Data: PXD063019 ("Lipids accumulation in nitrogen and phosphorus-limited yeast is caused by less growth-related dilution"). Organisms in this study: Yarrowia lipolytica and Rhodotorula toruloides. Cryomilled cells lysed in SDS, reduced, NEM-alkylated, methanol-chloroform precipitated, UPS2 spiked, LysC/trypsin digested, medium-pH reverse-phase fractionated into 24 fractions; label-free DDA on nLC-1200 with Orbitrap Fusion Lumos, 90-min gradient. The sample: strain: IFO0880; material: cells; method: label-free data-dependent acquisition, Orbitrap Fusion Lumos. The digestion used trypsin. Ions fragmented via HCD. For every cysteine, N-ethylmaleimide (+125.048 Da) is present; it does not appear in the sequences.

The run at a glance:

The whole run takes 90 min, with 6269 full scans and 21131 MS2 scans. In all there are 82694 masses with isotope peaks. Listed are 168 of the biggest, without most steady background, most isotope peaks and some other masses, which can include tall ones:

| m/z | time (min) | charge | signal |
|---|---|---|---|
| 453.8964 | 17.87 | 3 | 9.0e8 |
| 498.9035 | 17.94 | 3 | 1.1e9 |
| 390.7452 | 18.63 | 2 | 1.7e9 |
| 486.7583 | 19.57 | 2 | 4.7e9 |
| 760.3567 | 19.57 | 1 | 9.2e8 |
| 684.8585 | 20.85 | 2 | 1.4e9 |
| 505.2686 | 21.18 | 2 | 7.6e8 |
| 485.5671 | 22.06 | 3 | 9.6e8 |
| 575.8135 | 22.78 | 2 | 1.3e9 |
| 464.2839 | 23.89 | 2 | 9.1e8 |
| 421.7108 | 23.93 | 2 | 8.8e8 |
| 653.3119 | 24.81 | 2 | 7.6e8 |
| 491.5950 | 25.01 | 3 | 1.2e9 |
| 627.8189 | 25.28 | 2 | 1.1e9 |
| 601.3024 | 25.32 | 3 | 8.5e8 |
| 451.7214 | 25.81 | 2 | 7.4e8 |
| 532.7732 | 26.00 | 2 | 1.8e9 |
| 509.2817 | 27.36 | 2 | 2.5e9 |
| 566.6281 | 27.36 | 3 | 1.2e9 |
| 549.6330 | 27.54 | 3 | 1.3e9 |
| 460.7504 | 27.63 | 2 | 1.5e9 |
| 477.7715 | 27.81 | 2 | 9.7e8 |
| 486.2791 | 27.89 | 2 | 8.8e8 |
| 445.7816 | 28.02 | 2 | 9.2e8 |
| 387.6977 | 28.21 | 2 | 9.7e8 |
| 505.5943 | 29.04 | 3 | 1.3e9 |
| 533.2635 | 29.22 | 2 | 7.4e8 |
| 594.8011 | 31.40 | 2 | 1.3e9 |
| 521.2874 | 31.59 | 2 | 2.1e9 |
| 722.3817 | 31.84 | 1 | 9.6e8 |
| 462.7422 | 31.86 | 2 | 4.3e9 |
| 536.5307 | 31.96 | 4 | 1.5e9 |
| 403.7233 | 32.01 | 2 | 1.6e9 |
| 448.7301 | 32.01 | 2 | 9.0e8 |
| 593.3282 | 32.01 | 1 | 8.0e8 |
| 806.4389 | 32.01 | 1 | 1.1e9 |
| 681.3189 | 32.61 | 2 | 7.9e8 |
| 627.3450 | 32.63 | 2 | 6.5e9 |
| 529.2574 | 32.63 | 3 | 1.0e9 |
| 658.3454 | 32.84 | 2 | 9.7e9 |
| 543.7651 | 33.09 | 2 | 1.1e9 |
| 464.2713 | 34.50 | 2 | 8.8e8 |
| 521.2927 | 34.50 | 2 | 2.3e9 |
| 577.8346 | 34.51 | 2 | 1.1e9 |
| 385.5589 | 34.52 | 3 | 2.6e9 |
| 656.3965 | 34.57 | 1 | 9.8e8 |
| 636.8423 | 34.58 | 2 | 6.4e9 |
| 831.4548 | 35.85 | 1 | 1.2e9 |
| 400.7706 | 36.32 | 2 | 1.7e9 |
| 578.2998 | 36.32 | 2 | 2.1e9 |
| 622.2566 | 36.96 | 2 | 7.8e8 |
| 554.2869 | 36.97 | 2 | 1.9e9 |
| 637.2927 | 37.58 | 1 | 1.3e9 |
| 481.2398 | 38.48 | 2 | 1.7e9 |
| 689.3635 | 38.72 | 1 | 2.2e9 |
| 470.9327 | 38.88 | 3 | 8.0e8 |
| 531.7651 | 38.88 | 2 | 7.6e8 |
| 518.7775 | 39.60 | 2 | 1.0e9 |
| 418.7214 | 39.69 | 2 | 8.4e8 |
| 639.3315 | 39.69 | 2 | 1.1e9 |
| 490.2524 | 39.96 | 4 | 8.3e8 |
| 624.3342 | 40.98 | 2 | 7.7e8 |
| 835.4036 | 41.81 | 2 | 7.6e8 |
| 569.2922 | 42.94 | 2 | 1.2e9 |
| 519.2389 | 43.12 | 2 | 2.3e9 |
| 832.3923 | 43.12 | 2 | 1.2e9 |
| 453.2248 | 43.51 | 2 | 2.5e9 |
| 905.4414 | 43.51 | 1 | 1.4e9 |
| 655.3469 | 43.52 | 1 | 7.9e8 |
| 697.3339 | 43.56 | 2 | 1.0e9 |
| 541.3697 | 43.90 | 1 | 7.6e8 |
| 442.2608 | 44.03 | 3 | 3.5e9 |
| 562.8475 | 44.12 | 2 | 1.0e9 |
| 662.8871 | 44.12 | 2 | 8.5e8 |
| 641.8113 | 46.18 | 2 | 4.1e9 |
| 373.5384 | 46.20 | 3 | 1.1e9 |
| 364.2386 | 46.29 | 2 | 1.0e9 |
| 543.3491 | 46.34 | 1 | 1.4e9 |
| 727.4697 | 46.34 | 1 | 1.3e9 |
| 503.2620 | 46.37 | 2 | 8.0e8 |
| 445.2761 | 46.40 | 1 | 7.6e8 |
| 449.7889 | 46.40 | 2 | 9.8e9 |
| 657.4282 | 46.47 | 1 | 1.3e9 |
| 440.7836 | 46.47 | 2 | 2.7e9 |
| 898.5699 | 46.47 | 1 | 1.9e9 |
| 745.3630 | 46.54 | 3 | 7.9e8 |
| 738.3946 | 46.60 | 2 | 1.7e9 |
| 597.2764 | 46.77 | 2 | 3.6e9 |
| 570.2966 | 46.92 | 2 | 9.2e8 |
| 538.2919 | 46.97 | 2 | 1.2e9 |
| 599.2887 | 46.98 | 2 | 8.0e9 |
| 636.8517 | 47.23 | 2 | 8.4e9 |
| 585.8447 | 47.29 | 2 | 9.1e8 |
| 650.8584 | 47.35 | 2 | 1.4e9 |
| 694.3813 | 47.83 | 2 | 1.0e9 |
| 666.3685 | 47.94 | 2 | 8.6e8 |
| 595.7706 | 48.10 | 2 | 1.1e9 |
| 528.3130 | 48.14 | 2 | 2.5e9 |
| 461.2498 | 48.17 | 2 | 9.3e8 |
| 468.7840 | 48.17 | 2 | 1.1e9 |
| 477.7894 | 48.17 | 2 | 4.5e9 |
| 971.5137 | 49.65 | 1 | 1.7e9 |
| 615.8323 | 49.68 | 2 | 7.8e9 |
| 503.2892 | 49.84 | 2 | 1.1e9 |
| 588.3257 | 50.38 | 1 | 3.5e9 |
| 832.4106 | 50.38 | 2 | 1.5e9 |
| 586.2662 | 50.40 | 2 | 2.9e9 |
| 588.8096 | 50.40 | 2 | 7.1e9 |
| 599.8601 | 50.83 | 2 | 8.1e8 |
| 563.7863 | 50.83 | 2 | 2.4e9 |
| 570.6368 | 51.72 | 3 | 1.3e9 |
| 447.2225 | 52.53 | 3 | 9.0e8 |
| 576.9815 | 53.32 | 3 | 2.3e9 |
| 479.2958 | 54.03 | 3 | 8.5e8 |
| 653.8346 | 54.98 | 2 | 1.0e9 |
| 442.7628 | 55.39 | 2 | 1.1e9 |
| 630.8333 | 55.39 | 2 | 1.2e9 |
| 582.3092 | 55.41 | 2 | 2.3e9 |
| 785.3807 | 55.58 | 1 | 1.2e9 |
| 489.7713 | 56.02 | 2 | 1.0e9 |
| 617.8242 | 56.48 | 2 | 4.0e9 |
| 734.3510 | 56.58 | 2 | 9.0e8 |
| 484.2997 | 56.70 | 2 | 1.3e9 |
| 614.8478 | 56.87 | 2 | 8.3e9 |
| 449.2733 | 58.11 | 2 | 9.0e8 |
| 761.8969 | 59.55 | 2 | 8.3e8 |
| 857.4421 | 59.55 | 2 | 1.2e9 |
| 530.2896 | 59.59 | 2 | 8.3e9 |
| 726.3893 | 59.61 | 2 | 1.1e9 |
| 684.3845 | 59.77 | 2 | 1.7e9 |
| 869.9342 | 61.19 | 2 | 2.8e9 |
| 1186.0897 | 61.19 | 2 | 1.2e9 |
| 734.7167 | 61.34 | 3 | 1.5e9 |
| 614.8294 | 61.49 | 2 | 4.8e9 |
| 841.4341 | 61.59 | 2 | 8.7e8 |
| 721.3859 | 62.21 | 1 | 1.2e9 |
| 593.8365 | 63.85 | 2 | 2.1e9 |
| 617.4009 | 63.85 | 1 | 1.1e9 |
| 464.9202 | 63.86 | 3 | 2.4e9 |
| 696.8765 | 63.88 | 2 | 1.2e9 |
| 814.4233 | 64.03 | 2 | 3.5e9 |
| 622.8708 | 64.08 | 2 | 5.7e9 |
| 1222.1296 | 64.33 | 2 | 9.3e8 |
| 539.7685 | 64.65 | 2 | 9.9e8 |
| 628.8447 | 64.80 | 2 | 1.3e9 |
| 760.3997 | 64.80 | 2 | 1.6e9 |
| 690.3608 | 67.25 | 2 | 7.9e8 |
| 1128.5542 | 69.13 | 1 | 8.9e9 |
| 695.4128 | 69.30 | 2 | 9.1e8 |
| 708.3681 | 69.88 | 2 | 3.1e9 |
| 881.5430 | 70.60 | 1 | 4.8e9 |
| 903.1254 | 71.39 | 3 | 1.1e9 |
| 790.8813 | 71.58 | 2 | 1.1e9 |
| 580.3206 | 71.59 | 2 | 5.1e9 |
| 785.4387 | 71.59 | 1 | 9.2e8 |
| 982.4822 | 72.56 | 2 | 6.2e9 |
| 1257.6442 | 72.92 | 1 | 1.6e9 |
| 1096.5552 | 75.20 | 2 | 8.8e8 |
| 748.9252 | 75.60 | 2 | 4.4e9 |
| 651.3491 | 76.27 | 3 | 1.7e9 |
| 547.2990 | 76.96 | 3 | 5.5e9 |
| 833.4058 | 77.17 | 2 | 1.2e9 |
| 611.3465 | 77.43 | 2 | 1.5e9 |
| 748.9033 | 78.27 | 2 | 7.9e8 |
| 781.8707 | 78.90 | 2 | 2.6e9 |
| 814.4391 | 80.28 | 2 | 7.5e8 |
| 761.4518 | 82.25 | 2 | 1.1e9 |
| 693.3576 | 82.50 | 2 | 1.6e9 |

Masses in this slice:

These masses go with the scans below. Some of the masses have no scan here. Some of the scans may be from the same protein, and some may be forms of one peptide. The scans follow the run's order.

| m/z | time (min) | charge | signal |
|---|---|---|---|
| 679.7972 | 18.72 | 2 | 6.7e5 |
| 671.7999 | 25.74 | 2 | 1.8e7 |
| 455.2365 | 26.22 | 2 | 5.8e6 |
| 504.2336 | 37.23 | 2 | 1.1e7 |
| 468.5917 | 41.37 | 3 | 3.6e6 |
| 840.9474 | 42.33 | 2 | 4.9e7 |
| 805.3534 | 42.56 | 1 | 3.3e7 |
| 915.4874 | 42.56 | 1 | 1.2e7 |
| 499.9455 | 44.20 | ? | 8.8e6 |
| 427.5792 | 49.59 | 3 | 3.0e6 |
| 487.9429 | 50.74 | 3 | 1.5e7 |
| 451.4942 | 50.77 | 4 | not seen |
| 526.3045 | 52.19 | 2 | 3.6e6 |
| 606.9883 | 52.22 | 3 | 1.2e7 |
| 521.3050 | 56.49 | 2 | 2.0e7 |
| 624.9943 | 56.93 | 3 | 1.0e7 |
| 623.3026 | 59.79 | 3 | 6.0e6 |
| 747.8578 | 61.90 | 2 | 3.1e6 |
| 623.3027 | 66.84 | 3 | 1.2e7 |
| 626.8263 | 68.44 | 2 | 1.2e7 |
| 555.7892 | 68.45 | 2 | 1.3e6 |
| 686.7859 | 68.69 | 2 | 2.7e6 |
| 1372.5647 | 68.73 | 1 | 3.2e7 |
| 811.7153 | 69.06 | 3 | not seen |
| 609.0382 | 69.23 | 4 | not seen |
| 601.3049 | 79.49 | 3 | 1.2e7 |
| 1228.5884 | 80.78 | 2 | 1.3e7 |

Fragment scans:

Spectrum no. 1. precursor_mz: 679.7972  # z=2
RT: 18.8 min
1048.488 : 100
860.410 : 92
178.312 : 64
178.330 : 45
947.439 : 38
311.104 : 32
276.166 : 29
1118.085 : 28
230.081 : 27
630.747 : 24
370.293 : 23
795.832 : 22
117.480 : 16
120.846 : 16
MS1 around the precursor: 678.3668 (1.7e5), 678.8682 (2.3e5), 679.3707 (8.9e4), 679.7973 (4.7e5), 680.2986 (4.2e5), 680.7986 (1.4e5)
Ions assigned: 276.166 = y2 | 311.104 = b2 | 860.410 = y8 | 947.439 = y9 | 1048.488 = y10
Candidate: YM[+15.9949]TSPTPSSDTR
Probability: 0.90
From: Proteophosphoglycan ppg4 (AAT19DRAFT_11230, A0A2S9ZXL9)

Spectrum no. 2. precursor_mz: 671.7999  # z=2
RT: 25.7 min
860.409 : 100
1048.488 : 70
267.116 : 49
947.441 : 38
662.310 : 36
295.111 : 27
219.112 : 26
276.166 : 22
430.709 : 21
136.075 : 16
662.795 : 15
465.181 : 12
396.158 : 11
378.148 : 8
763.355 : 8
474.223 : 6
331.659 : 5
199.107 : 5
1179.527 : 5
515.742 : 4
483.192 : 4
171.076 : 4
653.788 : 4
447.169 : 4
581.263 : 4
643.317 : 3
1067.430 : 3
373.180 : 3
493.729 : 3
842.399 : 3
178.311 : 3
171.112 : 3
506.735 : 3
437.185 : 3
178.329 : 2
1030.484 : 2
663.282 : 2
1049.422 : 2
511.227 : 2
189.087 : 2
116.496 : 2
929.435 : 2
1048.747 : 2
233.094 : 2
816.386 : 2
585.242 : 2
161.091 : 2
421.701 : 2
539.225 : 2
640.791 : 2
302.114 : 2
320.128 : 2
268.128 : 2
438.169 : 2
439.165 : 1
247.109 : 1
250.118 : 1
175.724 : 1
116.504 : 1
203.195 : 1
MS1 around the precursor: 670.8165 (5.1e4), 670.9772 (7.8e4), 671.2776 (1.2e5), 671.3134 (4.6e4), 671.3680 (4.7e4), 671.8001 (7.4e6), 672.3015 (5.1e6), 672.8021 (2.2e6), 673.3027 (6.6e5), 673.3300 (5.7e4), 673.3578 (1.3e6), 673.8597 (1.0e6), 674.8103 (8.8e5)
Relative to scan 1, the neutral mass is about 15.99 Da lighter. Shared peaks include scan 1's y2, y8, y9 and y10. Shifted by that mass: scan 1's b2 to 295.111.
Ions assigned: 136.075 = imm Y | 161.091 = int. TS-CO | 171.076 = int. TS-H2O | 171.112 = int. PT-CO | 189.087 = int. TS | 199.107 = int. PT | 233.094 = int. MT | 267.116 = a2 | 276.166 = y2 | 295.111 = b2 | 302.114 = int. MTS-H2O | 320.128 = int. MTS | 331.659 = y6 2+ | 373.180 = y3-H2O | 378.148 = b3-H2O | 396.158 = b3 | 421.701 = y8-H2O 2+ | 430.709 = y8 2+ | 465.181 = b4-H2O | 474.223 = y9 2+ | 483.192 = b4 | 515.742 = y10-H2O 2+ | 581.263 = y11-H2O 2+ | 662.310 = y6 | 662.795 = precursor-H2O 2+ | 663.282 = precursor-NH3 2+ | 763.355 = y7 | 842.399 = y8-H2O | 860.409 = y8 | 929.435 = y9-H2O | 947.441 = y9 | 1030.484 = y10-H2O | 1048.488 = y10 | 1049.422 = b10-H2O | 1067.430 = b10 | 1179.527 = y11
Candidate: YMTSPTPSSDTR
Probability: 0.99
From: Proteophosphoglycan ppg4 (AAT19DRAFT_11230, A0A2S9ZXL9)

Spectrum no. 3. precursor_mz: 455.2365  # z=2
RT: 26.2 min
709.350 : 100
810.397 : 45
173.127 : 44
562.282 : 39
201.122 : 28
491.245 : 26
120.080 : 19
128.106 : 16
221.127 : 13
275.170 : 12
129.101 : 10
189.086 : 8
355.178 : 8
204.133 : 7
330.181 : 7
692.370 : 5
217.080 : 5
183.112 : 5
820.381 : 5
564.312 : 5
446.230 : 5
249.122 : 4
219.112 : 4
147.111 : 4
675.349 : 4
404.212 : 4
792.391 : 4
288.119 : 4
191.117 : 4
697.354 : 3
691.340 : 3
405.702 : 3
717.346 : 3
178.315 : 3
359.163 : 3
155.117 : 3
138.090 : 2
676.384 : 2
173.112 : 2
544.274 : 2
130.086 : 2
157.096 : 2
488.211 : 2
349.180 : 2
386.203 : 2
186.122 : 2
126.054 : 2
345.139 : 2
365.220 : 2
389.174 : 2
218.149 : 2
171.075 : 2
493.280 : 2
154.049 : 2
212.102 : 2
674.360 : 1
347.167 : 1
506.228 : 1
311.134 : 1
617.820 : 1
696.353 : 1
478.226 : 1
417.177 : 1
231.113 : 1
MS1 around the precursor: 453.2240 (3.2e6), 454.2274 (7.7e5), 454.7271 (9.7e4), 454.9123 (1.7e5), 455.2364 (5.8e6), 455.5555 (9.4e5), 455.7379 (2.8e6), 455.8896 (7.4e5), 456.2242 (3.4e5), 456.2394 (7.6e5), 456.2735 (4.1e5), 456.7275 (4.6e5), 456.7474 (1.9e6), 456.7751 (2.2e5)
Ions assigned: 120.080 = imm F | 129.101 = y1-H2O | 130.086 = y1-NH3 | 147.111 = y1 | 173.127 = a2 | 183.112 = b2-H2O | 186.122 = y2-H2O | 189.086 = int. SE-CO | 191.117 = int. FA-CO | 201.122 = b2 | 204.133 = y2 | 217.080 = int. SE | 219.112 = int. FA | 221.127 = int. TF-CO | 231.113 = int. TF-H2O | 249.122 = int. TF | 275.170 = y3 | 288.119 = int. ASE | 330.181 = b3-H2O | 345.139 = int. SEAG | 355.178 = y7 2+ | 386.203 = y4-H2O | 404.212 = y4 | 405.702 = y8 2+ | 446.230 = precursor-H2O 2+ | 491.245 = y5 | 544.274 = y6-H2O | 562.282 = y6 | 691.340 = y7-H2O | 709.350 = y7 | 792.391 = y8-H2O | 810.397 = y8
Candidate: VTFASEAGK
Probability: 0.99
From: 5'-deoxynucleotidase (FGENESH: predicted gene_9.340, A0A0K3CJM1)

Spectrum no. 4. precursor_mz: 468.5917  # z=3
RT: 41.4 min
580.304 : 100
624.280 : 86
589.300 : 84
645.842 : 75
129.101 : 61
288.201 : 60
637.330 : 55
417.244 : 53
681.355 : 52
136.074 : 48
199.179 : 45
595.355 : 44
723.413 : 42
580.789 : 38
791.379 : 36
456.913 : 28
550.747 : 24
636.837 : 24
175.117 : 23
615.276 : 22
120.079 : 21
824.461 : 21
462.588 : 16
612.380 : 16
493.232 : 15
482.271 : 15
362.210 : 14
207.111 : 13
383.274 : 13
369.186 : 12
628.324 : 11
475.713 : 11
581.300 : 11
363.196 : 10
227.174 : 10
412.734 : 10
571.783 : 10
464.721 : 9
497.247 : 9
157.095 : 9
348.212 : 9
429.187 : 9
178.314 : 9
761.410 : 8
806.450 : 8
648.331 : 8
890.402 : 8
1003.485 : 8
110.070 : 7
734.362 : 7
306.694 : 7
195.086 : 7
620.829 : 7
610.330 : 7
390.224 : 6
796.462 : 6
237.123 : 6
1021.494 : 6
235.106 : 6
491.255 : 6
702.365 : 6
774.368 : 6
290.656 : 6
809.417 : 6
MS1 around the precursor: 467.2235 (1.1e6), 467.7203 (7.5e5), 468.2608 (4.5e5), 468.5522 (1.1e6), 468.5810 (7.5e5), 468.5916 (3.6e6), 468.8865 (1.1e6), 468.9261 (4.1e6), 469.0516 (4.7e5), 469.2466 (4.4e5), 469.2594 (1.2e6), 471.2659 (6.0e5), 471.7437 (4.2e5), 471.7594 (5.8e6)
Ions assigned: 136.074 = imm Y | 175.117 = y1 | 199.179 = a2 | 227.174 = b2 | 288.201 = y2 | 290.656 = y4 2+ | 362.210 = b6 2+ | 369.186 = int. RPD | 383.274 = b3 | 412.734 = b7 2+ | 417.244 = y3 | 462.588 = precursor-H2O 3+ | 482.271 = int. IRPD | 497.247 = int. RPDQ | 580.304 = y4 | 580.789 = y9-NH3 2+ | 589.300 = y9 2+ | 595.355 = b5 | 636.837 = y10-H2O 2+ | 637.330 = y10-NH3 2+ | 645.842 = y10 2+ | 681.355 = y5 | 723.413 = b6 | 796.462 = a7 | 806.450 = b7-H2O | 809.417 = y6 | 824.461 = b7 | 1003.485 = y8-H2O | 1021.494 = y8
Candidate: LIRPDQTYEIR
Probability: 0.99
From: Calnexin (FGENESH: predicted gene_1.472, A0A0K3CBU3)

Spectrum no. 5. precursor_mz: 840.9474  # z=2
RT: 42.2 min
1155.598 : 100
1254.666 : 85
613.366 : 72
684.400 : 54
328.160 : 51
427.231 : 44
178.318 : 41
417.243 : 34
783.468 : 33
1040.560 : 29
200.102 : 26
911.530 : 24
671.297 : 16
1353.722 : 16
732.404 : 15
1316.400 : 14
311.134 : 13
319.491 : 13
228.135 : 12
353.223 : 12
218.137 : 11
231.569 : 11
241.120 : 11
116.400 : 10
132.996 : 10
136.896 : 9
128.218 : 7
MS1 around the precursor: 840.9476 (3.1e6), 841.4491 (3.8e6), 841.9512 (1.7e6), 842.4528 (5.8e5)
Ions assigned: 200.102 = b2 | 228.135 = int. QV | 311.134 = b3-NH3 | 328.160 = b3 | 417.243 = y5 | 427.231 = b4 | 613.366 = y7 | 684.400 = y8 | 732.404 = y15-H2O 2+ | 783.468 = y9 | 911.530 = y10 | 1040.560 = y11 | 1155.598 = y12 | 1254.666 = y13 | 1353.722 = y14
Candidate: AQQVVDEQVAPVAAAGK
Probability: 0.99
From: Calnexin (FGENESH: predicted gene_1.472, A0A0K3CBU3)

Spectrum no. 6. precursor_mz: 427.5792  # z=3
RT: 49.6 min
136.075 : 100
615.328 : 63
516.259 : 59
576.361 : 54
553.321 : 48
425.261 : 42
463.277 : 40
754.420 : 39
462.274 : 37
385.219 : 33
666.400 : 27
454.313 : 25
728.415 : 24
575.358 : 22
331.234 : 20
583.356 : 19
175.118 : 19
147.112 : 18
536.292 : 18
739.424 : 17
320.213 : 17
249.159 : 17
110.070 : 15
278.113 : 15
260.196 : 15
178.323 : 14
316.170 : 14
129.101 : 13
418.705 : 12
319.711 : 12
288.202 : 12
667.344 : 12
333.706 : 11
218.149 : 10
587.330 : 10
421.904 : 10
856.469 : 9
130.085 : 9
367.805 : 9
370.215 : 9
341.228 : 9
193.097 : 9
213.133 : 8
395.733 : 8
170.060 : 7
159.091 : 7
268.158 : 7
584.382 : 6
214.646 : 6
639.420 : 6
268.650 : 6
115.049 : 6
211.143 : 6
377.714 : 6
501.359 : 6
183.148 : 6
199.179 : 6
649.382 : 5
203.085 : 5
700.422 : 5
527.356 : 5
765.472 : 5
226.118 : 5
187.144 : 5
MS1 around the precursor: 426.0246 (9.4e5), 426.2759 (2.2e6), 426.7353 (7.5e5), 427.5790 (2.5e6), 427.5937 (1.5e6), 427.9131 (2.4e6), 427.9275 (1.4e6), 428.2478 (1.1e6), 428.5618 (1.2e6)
Ions assigned: 110.070 = imm H | 175.118 = y1 | 213.133 = y3 2+ | 268.650 = y4-NH3 2+ | 288.202 = y2 | 333.706 = y5 2+ | 385.219 = b3 | 421.904 = precursor-NH3 3+ | 425.261 = y3 | 516.259 = b4 | 536.292 = y4-NH3 | 553.321 = y4 | 587.330 = a5 | 615.328 = b5 | 649.382 = y5-NH3 | 666.400 = y5 | 728.415 = b6 | 765.472 = y6 | 856.469 = b7
Candidate: RLDMVLQHLR
Probability: 0.99
From: Fibrocystin-L-like protein (AAT19DRAFT_13989, A0A2T0AAD3)

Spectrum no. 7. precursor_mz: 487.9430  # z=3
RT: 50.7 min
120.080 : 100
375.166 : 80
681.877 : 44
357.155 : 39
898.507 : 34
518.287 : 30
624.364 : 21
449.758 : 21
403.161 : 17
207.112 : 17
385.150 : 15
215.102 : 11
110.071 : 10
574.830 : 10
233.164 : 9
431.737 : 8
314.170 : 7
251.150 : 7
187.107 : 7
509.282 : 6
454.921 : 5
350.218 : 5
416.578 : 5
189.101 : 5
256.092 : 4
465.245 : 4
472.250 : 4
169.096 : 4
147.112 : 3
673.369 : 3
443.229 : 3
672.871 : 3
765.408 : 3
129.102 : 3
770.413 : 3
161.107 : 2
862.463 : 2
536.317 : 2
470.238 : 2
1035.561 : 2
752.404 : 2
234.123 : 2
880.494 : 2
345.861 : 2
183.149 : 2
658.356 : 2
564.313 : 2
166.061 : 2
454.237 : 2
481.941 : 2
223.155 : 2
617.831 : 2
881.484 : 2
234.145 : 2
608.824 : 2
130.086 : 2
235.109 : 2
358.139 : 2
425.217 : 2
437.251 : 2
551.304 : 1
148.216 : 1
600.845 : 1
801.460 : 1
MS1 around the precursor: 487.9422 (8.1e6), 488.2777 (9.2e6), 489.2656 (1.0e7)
Ions assigned: 110.071 = imm H | 129.102 = y1-H2O | 130.086 = y1-NH3 | 147.112 = y1 | 187.107 = a2 | 215.102 = b2 | 234.145 = y2 | 314.170 = b3 | 350.218 = int. VLH | 416.578 = y11 3+ | 449.758 = y8 2+ | 454.921 = y12 3+ | 465.245 = int. DVLH | 481.941 = precursor-H2O 3+ | 509.282 = y9-H2O 2+ | 518.287 = y9 2+ | 536.317 = a5 | 564.313 = b5 | 574.830 = y10 2+ | 624.364 = y11 2+ | 658.356 = b12 2+ | 672.871 = y12-H2O 2+ | 673.369 = y12-NH3 2+ | 681.877 = y12 2+ | 801.460 = y7 | 880.494 = y8-H2O | 881.484 = y8-NH3 | 898.507 = y8 | 1035.561 = y9
Candidate: VDVLHPTRPNVSK
Probability: 0.99
From: RHTO0S01e07228g1_1 (AAT19DRAFT_9351, A0A061AKE7)

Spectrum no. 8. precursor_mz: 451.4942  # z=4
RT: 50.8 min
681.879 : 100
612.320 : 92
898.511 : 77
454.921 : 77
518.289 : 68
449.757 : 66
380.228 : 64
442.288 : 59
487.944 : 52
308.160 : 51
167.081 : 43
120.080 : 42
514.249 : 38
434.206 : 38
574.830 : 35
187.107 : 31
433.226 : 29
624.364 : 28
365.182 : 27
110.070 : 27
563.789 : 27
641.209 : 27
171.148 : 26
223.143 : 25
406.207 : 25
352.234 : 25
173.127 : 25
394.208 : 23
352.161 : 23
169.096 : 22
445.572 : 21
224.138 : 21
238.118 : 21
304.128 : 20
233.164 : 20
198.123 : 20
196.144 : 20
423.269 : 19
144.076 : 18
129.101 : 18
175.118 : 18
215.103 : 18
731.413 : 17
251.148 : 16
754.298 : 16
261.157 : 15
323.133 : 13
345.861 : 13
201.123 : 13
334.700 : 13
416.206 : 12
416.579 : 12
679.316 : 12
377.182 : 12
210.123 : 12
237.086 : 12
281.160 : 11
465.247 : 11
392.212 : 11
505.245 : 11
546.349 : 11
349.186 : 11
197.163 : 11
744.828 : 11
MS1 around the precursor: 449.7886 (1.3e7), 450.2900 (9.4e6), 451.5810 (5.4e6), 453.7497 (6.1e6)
Against scan 7, the neutral mass is about 341.14 Da heavier. The peaks in common include scan 7's y8, y8 2+, y9 2+, y10 2+, y11 2+, y11 3+, y12 2+ and y12 3+.
Ions assigned: 110.070 = imm H | 129.101 = y1-H2O | 345.861 = y9 3+ | 416.579 = y11 3+ | 449.757 = y8 2+ | 454.921 = y12 3+ | 465.247 = int. DVLH | 487.944 = y13 3+ | 518.289 = y9 2+ | 574.830 = y10 2+ | 624.364 = y11 2+ | 681.879 = y12 2+ | 731.413 = y13 2+ | 898.511 = y8
Candidate: [-17.0265]-QMVVDVLHPTRPNVSK
Probability: 0.90
From: RHTO0S01e07228g1_1 (AAT19DRAFT_9351, A0A061AKE7)

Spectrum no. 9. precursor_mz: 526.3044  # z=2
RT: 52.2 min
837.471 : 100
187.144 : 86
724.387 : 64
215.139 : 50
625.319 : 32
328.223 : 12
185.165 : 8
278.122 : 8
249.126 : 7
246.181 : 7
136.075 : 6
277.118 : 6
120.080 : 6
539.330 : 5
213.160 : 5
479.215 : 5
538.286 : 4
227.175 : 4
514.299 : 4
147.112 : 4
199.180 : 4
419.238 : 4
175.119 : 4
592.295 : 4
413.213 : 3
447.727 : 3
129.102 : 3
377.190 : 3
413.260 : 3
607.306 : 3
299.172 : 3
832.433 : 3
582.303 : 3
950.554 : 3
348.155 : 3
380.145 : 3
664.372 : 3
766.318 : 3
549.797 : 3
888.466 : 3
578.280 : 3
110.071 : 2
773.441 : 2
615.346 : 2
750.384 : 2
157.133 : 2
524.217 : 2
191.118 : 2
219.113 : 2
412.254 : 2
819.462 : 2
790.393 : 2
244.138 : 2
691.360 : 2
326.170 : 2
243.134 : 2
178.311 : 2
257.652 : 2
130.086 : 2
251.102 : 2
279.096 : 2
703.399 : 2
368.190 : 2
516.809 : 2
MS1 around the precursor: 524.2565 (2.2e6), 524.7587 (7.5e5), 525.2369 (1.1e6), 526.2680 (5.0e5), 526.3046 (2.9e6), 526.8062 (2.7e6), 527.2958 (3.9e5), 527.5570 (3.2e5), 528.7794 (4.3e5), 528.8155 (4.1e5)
Ions assigned: 129.102 = y1-H2O | 130.086 = y1-NH3 | 136.075 = imm Y | 147.112 = y1 | 185.165 = int. IV-CO | 187.144 = a2 | 199.180 = int. LI-CO | 213.160 = int. IV | 215.139 = b2 | 227.175 = int. LI | 246.181 = y2 | 251.102 = int. SY | 328.223 = b3 | 380.145 = int. SYE | 419.238 = y7 2+ | 479.215 = int. VSYE | 538.286 = y4 | 607.306 = y5-H2O | 625.319 = y5 | 724.387 = y6 | 819.462 = y7-H2O | 837.471 = y7 | 950.554 = y8
Candidate: TLIVSYEVK
Probability: 0.99
From: Calnexin (FGENESH: predicted gene_1.472, A0A0K3CBU3)

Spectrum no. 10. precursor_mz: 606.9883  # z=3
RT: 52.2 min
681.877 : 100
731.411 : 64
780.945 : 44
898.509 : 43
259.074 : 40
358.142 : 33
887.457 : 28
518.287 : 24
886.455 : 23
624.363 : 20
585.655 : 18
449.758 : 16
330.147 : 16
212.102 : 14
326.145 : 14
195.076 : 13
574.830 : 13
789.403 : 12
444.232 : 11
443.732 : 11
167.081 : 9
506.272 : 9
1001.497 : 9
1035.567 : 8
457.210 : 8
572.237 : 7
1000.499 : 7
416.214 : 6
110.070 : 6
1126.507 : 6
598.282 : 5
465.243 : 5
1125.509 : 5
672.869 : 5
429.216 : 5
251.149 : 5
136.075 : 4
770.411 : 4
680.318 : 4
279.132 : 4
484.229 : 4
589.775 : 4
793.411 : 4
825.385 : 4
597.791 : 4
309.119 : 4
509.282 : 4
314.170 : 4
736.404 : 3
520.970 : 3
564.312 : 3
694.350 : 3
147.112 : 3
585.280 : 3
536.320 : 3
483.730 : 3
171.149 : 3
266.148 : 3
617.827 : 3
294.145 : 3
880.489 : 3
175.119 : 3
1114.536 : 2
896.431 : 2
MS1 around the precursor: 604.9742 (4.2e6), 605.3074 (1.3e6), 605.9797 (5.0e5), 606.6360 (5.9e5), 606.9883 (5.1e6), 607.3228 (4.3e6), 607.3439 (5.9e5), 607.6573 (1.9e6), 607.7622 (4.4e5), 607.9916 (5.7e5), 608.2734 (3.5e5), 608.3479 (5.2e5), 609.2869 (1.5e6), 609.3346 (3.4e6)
Relative to scan 8, this peptide measures about 16.00 Da heavier. The peaks in common include scan 8's y8, y8 2+, y9 2+, y10 2+, y11 2+, y12 2+ and y13 2+.
Ions assigned: 110.070 = imm H | 147.112 = y1 | 195.076 = b2-CH4SO | 212.102 = int. PN | 251.149 = int. LH | 259.074 = b2 | 294.145 = b3-CH4SO | 314.170 = int. VVD | 330.147 = a3 | 358.142 = b3 | 429.216 = a4 | 449.758 = y8 2+ | 457.210 = b4 | 465.243 = int. DVLH | 509.282 = y9-H2O 2+ | 518.287 = y9 2+ | 572.237 = b5 | 574.830 = y10 2+ | 585.655 = precursor-CH4SO 3+ | 624.363 = y11 2+ | 672.869 = y12-H2O 2+ | 681.877 = y12 2+ | 731.411 = y13 2+ | 780.945 = y14 2+ | 793.411 = b14 2+ | 898.509 = y8 | 1000.499 = b9-H2O | 1001.497 = b9-H2O M+1 | 1035.567 = y9
Candidate: [-17.0265]-QM[+15.9949]VVDVLHPTRPNVSK
Probability: 0.99
From: RHTO0S01e07228g1_1 (AAT19DRAFT_9351, A0A061AKE7)

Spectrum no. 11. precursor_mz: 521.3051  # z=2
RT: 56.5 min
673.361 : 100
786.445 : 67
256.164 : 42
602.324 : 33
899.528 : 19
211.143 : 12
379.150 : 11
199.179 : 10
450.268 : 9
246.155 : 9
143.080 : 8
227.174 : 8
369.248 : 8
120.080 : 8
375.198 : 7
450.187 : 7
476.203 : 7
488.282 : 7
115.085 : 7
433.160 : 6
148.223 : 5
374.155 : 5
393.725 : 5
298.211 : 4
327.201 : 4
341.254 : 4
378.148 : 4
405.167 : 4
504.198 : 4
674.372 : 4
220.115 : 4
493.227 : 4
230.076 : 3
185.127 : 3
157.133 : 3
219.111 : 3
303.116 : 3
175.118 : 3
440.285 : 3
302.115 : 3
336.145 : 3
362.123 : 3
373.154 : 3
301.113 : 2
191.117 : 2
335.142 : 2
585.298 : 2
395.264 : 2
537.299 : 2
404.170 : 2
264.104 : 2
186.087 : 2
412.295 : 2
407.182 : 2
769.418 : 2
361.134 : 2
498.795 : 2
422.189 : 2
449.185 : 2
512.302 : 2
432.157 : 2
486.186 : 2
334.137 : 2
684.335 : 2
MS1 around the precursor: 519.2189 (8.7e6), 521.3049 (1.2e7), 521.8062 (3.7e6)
Ions assigned: 115.085 = a2 | 143.080 = b2 | 157.133 = int. AL-CO | 175.118 = y1 | 185.127 = int. AL | 186.087 = int. AN | 199.179 = int. LL-CO | 227.174 = int. LL | 246.155 = y2 | 256.164 = b3 | 298.211 = int. ALL | 341.254 = a4 | 369.248 = b4 | 375.198 = y3 | 393.725 = y7 2+ | 440.285 = b5 | 450.268 = y8 2+ | 488.282 = y4 | 512.302 = precursor-H2O 2+ | 537.299 = b6-NH3 | 585.298 = y5-NH3 | 602.324 = y5 | 673.361 = y6 | 769.418 = y7-NH3 | 786.445 = y7 | 899.528 = y8
Candidate: AALLANLEAR
Probability: 0.99
From: Proteophosphoglycan ppg4 (AAT19DRAFT_11230, A0A2S9ZXL9)

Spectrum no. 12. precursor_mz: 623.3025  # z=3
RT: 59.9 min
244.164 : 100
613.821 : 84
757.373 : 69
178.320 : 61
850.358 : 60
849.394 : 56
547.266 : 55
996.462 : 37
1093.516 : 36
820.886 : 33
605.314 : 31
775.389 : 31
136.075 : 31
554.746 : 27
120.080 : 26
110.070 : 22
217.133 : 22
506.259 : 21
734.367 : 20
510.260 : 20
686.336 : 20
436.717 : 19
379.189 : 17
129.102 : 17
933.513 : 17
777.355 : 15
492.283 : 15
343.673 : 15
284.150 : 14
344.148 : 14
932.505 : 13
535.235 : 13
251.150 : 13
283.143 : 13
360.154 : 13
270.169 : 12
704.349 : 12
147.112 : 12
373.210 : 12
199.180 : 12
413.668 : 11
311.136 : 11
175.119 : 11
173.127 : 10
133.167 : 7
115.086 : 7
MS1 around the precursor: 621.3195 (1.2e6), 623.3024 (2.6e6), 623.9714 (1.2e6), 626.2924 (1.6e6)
Ions assigned: 110.070 = imm H | 115.086 = a2 | 120.080 = imm F | 129.102 = y1-H2O | 147.112 = y1 | 244.164 = y2 | 343.673 = b7-H2O 2+ | 360.154 = int. PFD | 379.189 = b8-H2O 2+ | 436.717 = b9 2+ | 506.259 = y4 | 510.260 = b10 2+ | 547.266 = y9 2+ | 686.336 = b7-H2O | 704.349 = b7 | 734.367 = y6 | 757.373 = b8-H2O | 775.389 = b8 | 849.394 = y7 | 996.462 = y8 | 1093.516 = y9
Candidate: AAH[+15.9949]HAISAPFDEVFDPK
Probability: 0.35
Could also be: AAHH[+15.9949]AISAPFDEVFDPK (prob. 0.35)
The site of the modification is ambiguous.
From: Calnexin (FGENESH: predicted gene_1.472, A0A0K3CBU3), if the peptide is right

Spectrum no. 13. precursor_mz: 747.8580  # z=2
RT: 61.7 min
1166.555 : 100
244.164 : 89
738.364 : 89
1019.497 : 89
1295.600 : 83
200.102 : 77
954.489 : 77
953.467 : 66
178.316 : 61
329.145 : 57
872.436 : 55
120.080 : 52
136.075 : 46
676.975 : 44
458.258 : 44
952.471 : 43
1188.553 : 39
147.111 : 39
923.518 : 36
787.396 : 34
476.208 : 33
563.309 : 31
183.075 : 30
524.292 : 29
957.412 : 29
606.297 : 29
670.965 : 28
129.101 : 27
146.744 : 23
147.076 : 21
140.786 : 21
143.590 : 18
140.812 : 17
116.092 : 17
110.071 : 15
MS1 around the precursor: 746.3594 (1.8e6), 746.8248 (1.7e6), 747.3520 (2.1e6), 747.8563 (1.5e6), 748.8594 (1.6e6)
Ions assigned: 120.080 = imm F | 129.101 = y1-H2O | 147.111 = y1 | 183.075 = b2-NH3 | 200.102 = b2 | 244.164 = y2 | 329.145 = b3 | 458.258 = y4 | 476.208 = b4 | 872.436 = y8 | 1019.497 = y9 | 1166.555 = y10 | 1295.600 = y11
Candidate: AQQ[+0.9840]FFDEAVVDPK
Probability: 0.99
From: Calnexin (FGENESH: predicted gene_1.472, A0A0K3CBU3)

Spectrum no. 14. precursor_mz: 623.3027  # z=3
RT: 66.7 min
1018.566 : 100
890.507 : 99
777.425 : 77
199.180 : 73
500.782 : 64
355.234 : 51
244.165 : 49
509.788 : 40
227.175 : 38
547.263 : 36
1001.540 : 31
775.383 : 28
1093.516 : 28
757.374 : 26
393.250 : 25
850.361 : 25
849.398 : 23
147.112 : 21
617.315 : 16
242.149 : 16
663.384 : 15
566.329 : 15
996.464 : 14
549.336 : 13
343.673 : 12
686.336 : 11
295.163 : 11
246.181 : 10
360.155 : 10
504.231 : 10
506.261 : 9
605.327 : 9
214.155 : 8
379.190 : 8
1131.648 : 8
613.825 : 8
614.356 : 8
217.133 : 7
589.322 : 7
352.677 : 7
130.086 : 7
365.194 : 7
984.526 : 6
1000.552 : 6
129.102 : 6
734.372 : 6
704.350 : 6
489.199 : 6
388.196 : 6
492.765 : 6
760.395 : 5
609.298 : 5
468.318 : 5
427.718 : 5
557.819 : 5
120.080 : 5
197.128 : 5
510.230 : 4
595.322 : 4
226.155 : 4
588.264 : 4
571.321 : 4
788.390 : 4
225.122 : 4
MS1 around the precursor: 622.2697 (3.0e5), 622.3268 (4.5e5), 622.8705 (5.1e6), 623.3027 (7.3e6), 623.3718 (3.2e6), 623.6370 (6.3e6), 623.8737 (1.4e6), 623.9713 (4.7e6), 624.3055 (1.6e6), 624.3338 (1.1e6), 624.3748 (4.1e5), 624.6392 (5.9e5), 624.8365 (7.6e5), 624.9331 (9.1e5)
Ions assigned: 120.080 = imm F | 129.102 = y1-H2O | 130.086 = y1-NH3 | 147.112 = y1 | 226.155 = y2-H2O | 244.165 = y2 | 343.673 = b7-H2O 2+ | 352.677 = b7 2+ | 360.155 = int. PFD | 379.190 = b8-H2O 2+ | 388.196 = b8 2+ | 427.718 = b9-H2O 2+ | 489.199 = int. PFDE | 504.231 = b5 | 506.261 = y4 | 547.263 = y9 2+ | 588.264 = int. PFDEV | 589.322 = a6 | 605.327 = y5 | 617.315 = b6 | 686.336 = b7-H2O | 704.350 = b7 | 734.372 = y6 | 757.374 = b8-H2O | 775.383 = b8 | 849.398 = y7 | 996.464 = y8 | 1093.516 = y9
Candidate: AAH[+15.9949]HAISAPFDEVFDPK
Probability: 0.35
Could also be: AAHH[+15.9949]AISAPFDEVFDPK (prob. 0.35)
The site of the modification is ambiguous.
From: Calnexin (FGENESH: predicted gene_1.472, A0A0K3CBU3), if the peptide is right

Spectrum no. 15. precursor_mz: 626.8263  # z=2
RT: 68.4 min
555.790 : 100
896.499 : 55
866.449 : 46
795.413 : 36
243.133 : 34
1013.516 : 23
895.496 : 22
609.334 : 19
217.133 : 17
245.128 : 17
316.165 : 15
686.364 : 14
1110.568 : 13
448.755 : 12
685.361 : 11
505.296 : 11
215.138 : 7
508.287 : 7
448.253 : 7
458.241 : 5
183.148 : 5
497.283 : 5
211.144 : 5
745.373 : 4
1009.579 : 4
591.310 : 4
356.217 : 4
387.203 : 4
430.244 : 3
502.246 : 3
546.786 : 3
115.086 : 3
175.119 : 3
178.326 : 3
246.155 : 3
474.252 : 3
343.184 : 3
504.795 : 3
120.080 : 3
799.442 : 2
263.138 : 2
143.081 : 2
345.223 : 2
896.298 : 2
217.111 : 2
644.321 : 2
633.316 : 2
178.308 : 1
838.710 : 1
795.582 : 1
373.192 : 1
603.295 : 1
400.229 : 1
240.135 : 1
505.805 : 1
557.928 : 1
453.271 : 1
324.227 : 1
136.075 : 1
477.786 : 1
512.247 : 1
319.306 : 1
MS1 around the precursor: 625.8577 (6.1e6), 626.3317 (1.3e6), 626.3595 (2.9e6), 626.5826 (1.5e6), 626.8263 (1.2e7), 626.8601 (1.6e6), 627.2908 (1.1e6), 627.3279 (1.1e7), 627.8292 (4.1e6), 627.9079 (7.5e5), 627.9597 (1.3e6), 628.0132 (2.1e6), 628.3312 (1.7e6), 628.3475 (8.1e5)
Ions assigned: 115.086 = a2 | 120.080 = imm F | 136.075 = imm Y | 143.081 = b2 | 175.119 = y1 | 217.133 = int. PF-CO | 240.135 = b3 | 245.128 = int. PF | 246.155 = y2 | 263.138 = int. YV | 316.165 = int. APF | 345.223 = y3 | 387.203 = b4 | 430.244 = a5 | 458.241 = b5 | 502.246 = int. PFAW | 508.287 = y4 | 546.786 = y9-H2O 2+ | 555.790 = y9 2+ | 591.310 = y10 2+ | 603.295 = int. PFAWT | 609.334 = y5 | 644.321 = b6 | 745.373 = b7 | 795.413 = y6 | 866.449 = y7 | 1013.516 = y8 | 1110.568 = y9
Candidate: AAPFAWTYVAR
Probability: 0.99
From: RHTO0S08e04896g1_1 (RHTO0S_08e04896g, A0A061B9X7)

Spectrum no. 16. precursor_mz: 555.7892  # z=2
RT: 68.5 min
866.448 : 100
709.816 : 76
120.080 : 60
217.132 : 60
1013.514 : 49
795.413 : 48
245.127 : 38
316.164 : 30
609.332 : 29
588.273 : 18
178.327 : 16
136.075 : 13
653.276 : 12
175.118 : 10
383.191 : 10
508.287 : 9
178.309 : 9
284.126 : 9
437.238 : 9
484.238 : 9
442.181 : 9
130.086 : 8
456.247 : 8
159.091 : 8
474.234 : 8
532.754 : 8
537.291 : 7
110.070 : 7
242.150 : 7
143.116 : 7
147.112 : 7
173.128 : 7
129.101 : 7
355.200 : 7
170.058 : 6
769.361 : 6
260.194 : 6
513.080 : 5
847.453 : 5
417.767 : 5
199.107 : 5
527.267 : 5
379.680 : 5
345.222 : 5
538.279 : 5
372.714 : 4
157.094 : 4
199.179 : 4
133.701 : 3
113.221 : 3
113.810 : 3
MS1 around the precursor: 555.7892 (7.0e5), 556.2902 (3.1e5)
Compared with scan 15, the neutral mass is about 142.07 Da lighter. The two peak together, so the shorter may have broken off the longer in the ion source. Shared peaks include scan 15's y1, y3, y4, y5, y6, y7 and y8. Moved by the same mass: that scan's b4 to 245.127 (b2 here), b5 to 316.164 (b3 here).
Ions assigned: 120.080 = imm F | 136.075 = imm Y | 159.091 = imm W | 175.118 = y1 | 217.132 = a2 | 245.127 = b2 | 316.164 = b3 | 345.222 = y3 | 508.287 = y4 | 609.332 = y5 | 795.413 = y6 | 866.448 = y7 | 1013.514 = y8
Candidate: PFAWTYVAR
Probability: 0.99
From: RHTO0S08e04896g1_1 (RHTO0S_08e04896g, A0A061B9X7)

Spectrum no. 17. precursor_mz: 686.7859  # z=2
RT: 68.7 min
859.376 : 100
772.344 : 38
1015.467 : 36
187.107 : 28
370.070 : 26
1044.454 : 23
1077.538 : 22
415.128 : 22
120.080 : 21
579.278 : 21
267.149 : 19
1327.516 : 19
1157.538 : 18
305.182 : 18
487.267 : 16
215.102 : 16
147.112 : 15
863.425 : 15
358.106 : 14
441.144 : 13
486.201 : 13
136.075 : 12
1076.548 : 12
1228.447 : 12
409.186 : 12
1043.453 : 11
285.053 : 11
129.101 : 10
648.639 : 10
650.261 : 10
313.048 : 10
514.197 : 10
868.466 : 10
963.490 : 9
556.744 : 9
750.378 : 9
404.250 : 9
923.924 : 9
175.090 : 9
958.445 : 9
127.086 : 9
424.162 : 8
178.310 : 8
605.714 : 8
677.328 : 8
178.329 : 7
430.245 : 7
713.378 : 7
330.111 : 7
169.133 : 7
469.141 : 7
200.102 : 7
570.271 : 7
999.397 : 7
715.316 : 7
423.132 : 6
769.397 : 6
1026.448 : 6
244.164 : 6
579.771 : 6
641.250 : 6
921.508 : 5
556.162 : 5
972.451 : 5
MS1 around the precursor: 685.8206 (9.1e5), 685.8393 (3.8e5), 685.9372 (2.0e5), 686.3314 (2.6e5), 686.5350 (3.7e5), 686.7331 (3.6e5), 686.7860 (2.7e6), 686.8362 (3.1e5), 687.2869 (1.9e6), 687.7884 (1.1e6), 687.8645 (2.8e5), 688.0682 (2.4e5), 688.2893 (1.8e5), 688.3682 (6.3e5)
Ions assigned: 129.101 = y1-H2O | 147.112 = y1 | 330.111 = a2 | 358.106 = b2 | 415.128 = b3 | 430.245 = y3 | 486.201 = a4 | 487.267 = y4 | 514.197 = b4 | 715.316 = y5 | 772.344 = y6 | 859.376 = y7 | 958.445 = y8 | 1015.467 = y9
Candidate: CEGVSGCGPWK
Probability: 0.99
From: Calnexin (FGENESH: predicted gene_1.472, A0A0K3CBU3)

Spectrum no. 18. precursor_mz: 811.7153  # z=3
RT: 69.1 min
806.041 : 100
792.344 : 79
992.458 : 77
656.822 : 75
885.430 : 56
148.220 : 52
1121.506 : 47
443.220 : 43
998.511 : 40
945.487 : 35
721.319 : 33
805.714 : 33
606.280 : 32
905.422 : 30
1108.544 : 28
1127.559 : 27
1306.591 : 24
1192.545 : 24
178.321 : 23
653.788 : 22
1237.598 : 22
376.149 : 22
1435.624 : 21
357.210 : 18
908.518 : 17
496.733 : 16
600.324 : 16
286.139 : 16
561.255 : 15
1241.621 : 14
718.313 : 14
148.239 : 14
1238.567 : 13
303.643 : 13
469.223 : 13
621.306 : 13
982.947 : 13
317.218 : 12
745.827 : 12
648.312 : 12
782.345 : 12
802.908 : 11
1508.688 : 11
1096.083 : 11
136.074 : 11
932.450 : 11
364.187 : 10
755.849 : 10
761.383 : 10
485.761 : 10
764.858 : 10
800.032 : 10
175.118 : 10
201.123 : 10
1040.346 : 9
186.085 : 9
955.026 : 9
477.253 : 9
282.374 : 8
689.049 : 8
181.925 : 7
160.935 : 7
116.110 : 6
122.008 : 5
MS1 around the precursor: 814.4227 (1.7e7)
Ions assigned: 136.074 = imm Y | 175.118 = y1 | 186.085 = int. NA | 201.123 = int. SI | 303.643 = y4 2+ | 443.220 = b8 2+ | 469.223 = y3 | 496.733 = y8 2+ | 561.255 = y9 2+ | 600.324 = b5 | 606.280 = y4 | 621.306 = b11 2+ | 648.312 = b12-NH3 2+ | 653.788 = y11 2+ | 656.822 = b12 2+ | 718.313 = y12 2+ | 721.319 = y5 | 755.849 = b14-H2O 2+ | 764.858 = b14 2+ | 792.344 = y6 | 805.714 = precursor-H2O 3+ | 806.041 = precursor-NH3 3+ | 885.430 = b8 | 905.422 = y7 | 982.947 = b18 2+ | 992.458 = y8 | 998.511 = b9 | 1121.506 = y9 | 1127.559 = b10 | 1192.545 = y10 | 1306.591 = y11 | 1435.624 = y12
Candidate: RTGWVNNGIENAESIADHMYR
Probability: 0.99
From: a variant or close relative of 5'-deoxynucleotidase (FGENESH: predicted gene_9.340, A0A0K3CJM1)

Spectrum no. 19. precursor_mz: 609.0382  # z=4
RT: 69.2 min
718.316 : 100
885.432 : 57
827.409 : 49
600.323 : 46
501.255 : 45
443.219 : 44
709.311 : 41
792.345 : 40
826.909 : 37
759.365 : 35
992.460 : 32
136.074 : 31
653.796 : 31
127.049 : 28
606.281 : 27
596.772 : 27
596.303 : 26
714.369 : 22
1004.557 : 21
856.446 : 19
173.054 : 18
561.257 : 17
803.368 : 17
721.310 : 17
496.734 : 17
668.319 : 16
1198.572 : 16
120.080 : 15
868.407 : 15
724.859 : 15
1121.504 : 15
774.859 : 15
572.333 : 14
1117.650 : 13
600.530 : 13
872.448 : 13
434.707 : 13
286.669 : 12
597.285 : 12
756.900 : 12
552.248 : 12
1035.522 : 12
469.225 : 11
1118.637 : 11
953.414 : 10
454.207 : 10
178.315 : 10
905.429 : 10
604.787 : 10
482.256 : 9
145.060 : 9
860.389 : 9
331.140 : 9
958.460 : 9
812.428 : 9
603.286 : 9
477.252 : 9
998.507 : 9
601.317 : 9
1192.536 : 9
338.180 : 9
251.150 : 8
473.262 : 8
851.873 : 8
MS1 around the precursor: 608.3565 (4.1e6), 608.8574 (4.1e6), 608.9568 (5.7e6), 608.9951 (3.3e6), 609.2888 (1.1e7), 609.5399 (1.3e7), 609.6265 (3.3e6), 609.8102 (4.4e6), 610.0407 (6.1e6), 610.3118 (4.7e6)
Same neutral mass as scan 18, at another charge and at about the same time. The peaks in common include that scan's y7, y8, y8 2+, y9, y9 2+, y10, y11 2+ and y12 2+.
Ions assigned: 136.074 = imm Y | 338.180 = y2 | 434.707 = b8-NH3 2+ | 443.219 = b8 2+ | 469.225 = y3 | 473.262 = a4 | 496.734 = y8 2+ | 501.255 = b4 | 552.248 = y9-H2O 2+ | 561.257 = y9 2+ | 572.333 = a5 | 596.772 = y10 2+ | 600.323 = b5 | 604.787 = precursor-NH3 4+ | 606.281 = y4 | 653.796 = y11 2+ | 709.311 = y12-H2O 2+ | 714.369 = b6 | 718.316 = y12 2+ | 721.310 = y5 | 774.859 = y13 2+ | 792.345 = y6 | 803.368 = y14 2+ | 851.873 = y15-NH3 2+ | 860.389 = y15 2+ | 868.407 = b8-NH3 | 885.432 = b8 | 905.429 = y7 | 992.460 = y8 | 998.507 = b9 | 1121.504 = y9 | 1192.536 = y10
Candidate: RTGWVNNGIENAESIADHMYR
Probability: 0.99
From: a variant or close relative of 5'-deoxynucleotidase (FGENESH: predicted gene_9.340, A0A0K3CJM1)

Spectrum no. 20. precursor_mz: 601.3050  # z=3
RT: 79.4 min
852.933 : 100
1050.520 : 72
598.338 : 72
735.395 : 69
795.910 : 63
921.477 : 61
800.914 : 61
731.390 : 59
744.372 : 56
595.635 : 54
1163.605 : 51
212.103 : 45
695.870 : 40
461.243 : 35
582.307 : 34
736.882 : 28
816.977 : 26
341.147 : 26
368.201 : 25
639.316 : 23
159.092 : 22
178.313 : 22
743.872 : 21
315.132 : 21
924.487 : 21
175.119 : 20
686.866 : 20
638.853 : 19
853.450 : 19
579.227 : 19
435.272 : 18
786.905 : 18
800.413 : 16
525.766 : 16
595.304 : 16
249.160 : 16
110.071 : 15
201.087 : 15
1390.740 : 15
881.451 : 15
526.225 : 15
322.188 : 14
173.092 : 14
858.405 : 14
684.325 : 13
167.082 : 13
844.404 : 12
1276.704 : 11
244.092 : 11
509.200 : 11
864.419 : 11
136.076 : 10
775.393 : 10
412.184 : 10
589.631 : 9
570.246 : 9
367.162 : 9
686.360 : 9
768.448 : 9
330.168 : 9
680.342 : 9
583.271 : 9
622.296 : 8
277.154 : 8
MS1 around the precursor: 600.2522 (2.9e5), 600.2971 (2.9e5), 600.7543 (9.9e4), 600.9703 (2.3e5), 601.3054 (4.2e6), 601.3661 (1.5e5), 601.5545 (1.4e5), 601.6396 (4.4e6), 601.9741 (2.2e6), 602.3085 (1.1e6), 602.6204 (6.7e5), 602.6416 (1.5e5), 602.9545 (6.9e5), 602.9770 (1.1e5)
Ions assigned: 110.071 = imm H | 136.076 = imm Y | 159.092 = imm W | 173.092 = int. EA-CO | 175.119 = y1 | 201.087 = int. EA | 212.103 = b2 | 244.092 = int. NE | 249.160 = int. YI-CO | 277.154 = int. YI | 315.132 = int. NEA | 322.188 = y2 | 341.147 = b3 | 368.201 = y5 2+ | 412.184 = b4 | 435.272 = y3 | 461.243 = y6 2+ | 509.200 = b5-NH3 | 525.766 = y7 2+ | 526.225 = b5 | 582.307 = y8 2+ | 595.304 = precursor-H2O 3+ | 595.635 = precursor-NH3 3+ | 598.338 = y4 | 638.853 = y9 2+ | 639.316 = b6 | 684.325 = b11 2+ | 686.866 = y10-H2O 2+ | 695.870 = y10 2+ | 731.390 = y11 2+ | 735.395 = y5 | 786.905 = y12-H2O 2+ | 795.910 = y12 2+ | 852.933 = y13 2+ | 853.450 = a8 | 864.419 = b8-NH3 | 881.451 = b8 | 921.477 = y6 | 1050.520 = y7 | 1163.605 = y8 | 1276.704 = y9 | 1390.740 = y10
Candidate: PNEANILEWHYIFR
Probability: 0.99
From: Ubiquitin-conjugating enzyme E2 6 (RHTO0S_01e01618g, A0A061ADB0)

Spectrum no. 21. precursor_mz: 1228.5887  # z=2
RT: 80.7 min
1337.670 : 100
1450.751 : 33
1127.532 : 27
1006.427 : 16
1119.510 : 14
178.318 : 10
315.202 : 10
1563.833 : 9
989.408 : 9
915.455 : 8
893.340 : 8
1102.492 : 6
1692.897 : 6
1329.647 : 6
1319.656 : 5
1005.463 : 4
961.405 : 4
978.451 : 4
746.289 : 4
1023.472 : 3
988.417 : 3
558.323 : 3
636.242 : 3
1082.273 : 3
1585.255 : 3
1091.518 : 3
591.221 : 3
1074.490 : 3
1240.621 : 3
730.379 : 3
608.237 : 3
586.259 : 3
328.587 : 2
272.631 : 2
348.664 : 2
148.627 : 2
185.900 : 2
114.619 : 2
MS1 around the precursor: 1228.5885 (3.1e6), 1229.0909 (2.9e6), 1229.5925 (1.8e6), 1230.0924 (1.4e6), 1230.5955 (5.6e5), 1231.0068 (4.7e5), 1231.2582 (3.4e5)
Ions assigned: 315.202 = y3 | 558.323 = y6 | 636.242 = b5 | 730.379 = y8 | 746.289 = b6-H2O | 893.340 = b7 | 915.455 = y10 | 988.417 = b8-H2O | 989.408 = b8-NH3 | 1006.427 = b8 | 1091.518 = a9 | 1102.492 = b9-NH3 | 1119.510 = b9 | 1127.532 = y12 | 1240.621 = y13 | 1319.656 = y14-H2O | 1329.647 = b11 | 1337.670 = y14 | 1450.751 = y15 | 1563.833 = y16 | 1692.897 = y17
Candidate: GWNDYQEILPLPDANGDAATPAK
Probability: 0.99
From: 5'-deoxynucleotidase (FGENESH: predicted gene_9.340, A0A0K3CJM1)

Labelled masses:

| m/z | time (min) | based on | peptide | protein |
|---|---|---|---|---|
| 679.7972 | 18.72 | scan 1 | YM[+15.9949]TSPTPSSDTR | Proteophosphoglycan ppg4 (A0A2S9ZXL9) |
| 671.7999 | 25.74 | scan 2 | YMTSPTPSSDTR | Proteophosphoglycan ppg4 (A0A2S9ZXL9) |
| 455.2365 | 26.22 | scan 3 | VTFASEAGK | 5'-deoxynucleotidase (A0A0K3CJM1) |
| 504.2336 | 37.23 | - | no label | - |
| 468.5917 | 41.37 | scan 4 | LIRPDQTYEIR | Calnexin (A0A0K3CBU3) |
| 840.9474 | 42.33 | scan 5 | AQQVVDEQVAPVAAAGK | Calnexin (A0A0K3CBU3) |
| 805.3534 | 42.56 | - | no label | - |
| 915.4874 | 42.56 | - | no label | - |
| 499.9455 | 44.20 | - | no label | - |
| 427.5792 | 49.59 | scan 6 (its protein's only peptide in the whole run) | RLDMVLQHLR | Fibrocystin-L-like protein (A0A2T0AAD3) (rests on one peptide) |
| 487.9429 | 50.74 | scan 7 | VDVLHPTRPNVSK | RHTO0S01e07228g1_1 (A0A061AKE7) |
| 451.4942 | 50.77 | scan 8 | [-17.0265]-QMVVDVLHPTRPNVSK | RHTO0S01e07228g1_1 (A0A061AKE7) |
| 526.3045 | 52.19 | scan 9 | TLIVSYEVK | Calnexin (A0A0K3CBU3) |
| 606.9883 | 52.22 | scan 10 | [-17.0265]-QM[+15.9949]VVDVLHPTRPNVSK | RHTO0S01e07228g1_1 (A0A061AKE7) |
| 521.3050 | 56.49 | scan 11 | AALLANLEAR | Proteophosphoglycan ppg4 (A0A2S9ZXL9) |
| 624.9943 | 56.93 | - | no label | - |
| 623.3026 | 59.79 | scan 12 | AAH[+15.9949]HAISAPFDEVFDPK (only a guess) | Calnexin (A0A0K3CBU3), if the peptide is right |
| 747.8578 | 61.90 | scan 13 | AQQ[+0.9840]FFDEAVVDPK | Calnexin (A0A0K3CBU3) |
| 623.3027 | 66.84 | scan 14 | AAH[+15.9949]HAISAPFDEVFDPK (only a guess) | Calnexin (A0A0K3CBU3), if the peptide is right |
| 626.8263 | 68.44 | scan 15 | AAPFAWTYVAR | RHTO0S08e04896g1_1 (A0A061B9X7) |
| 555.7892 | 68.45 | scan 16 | PFAWTYVAR | RHTO0S08e04896g1_1 (A0A061B9X7) |
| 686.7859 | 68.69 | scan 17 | CEGVSGCGPWK | Calnexin (A0A0K3CBU3) |
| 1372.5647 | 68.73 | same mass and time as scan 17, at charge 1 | CEGVSGCGPWK | Calnexin (A0A0K3CBU3) |
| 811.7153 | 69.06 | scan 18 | RTGWVNNGIENAESIADHMYR | a variant or close relative of 5'-deoxynucleotidase (A0A0K3CJM1) |
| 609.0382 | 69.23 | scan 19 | RTGWVNNGIENAESIADHMYR | a variant or close relative of 5'-deoxynucleotidase (A0A0K3CJM1) |
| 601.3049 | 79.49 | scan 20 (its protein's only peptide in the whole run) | PNEANILEWHYIFR | Ubiquitin-conjugating enzyme E2 6 (A0A061ADB0) (rests on one peptide) |
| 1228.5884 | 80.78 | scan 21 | GWNDYQEILPLPDANGDAATPAK | 5'-deoxynucleotidase (A0A0K3CJM1) |

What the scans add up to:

- Scans 1, 2 and 11: 2 peptides of Proteophosphoglycan ppg4 (AAT19DRAFT_11230, A0A2S9ZXL9). These scans cover residues 47-56 and 607-618 of its 724 residues.
- Scans 3, 18, 19 and 21: 3 peptides of 5'-deoxynucleotidase (FGENESH: predicted gene_9.340, A0A0K3CJM1) or of its close relatives.
- Scans 4, 5, 9, 13 and 17: 5 peptides of Calnexin (FGENESH: predicted gene_1.472, A0A0K3CBU3). These scans cover residues 109-117, 202-212, 321-331, 465-477 and 536-552 of its 582 residues. Scans 12 and 14 may belong here too.
- Scans 7, 8 and 10: 2 peptides of RHTO0S01e07228g1_1 (AAT19DRAFT_9351, A0A061AKE7). These scans cover residues 24-39 of its 134 residues.
- Scans 15 and 16: 2 peptides of RHTO0S08e04896g1_1 (RHTO0S_08e04896g, A0A061B9X7). These scans cover residues 35-45 of its 48 residues.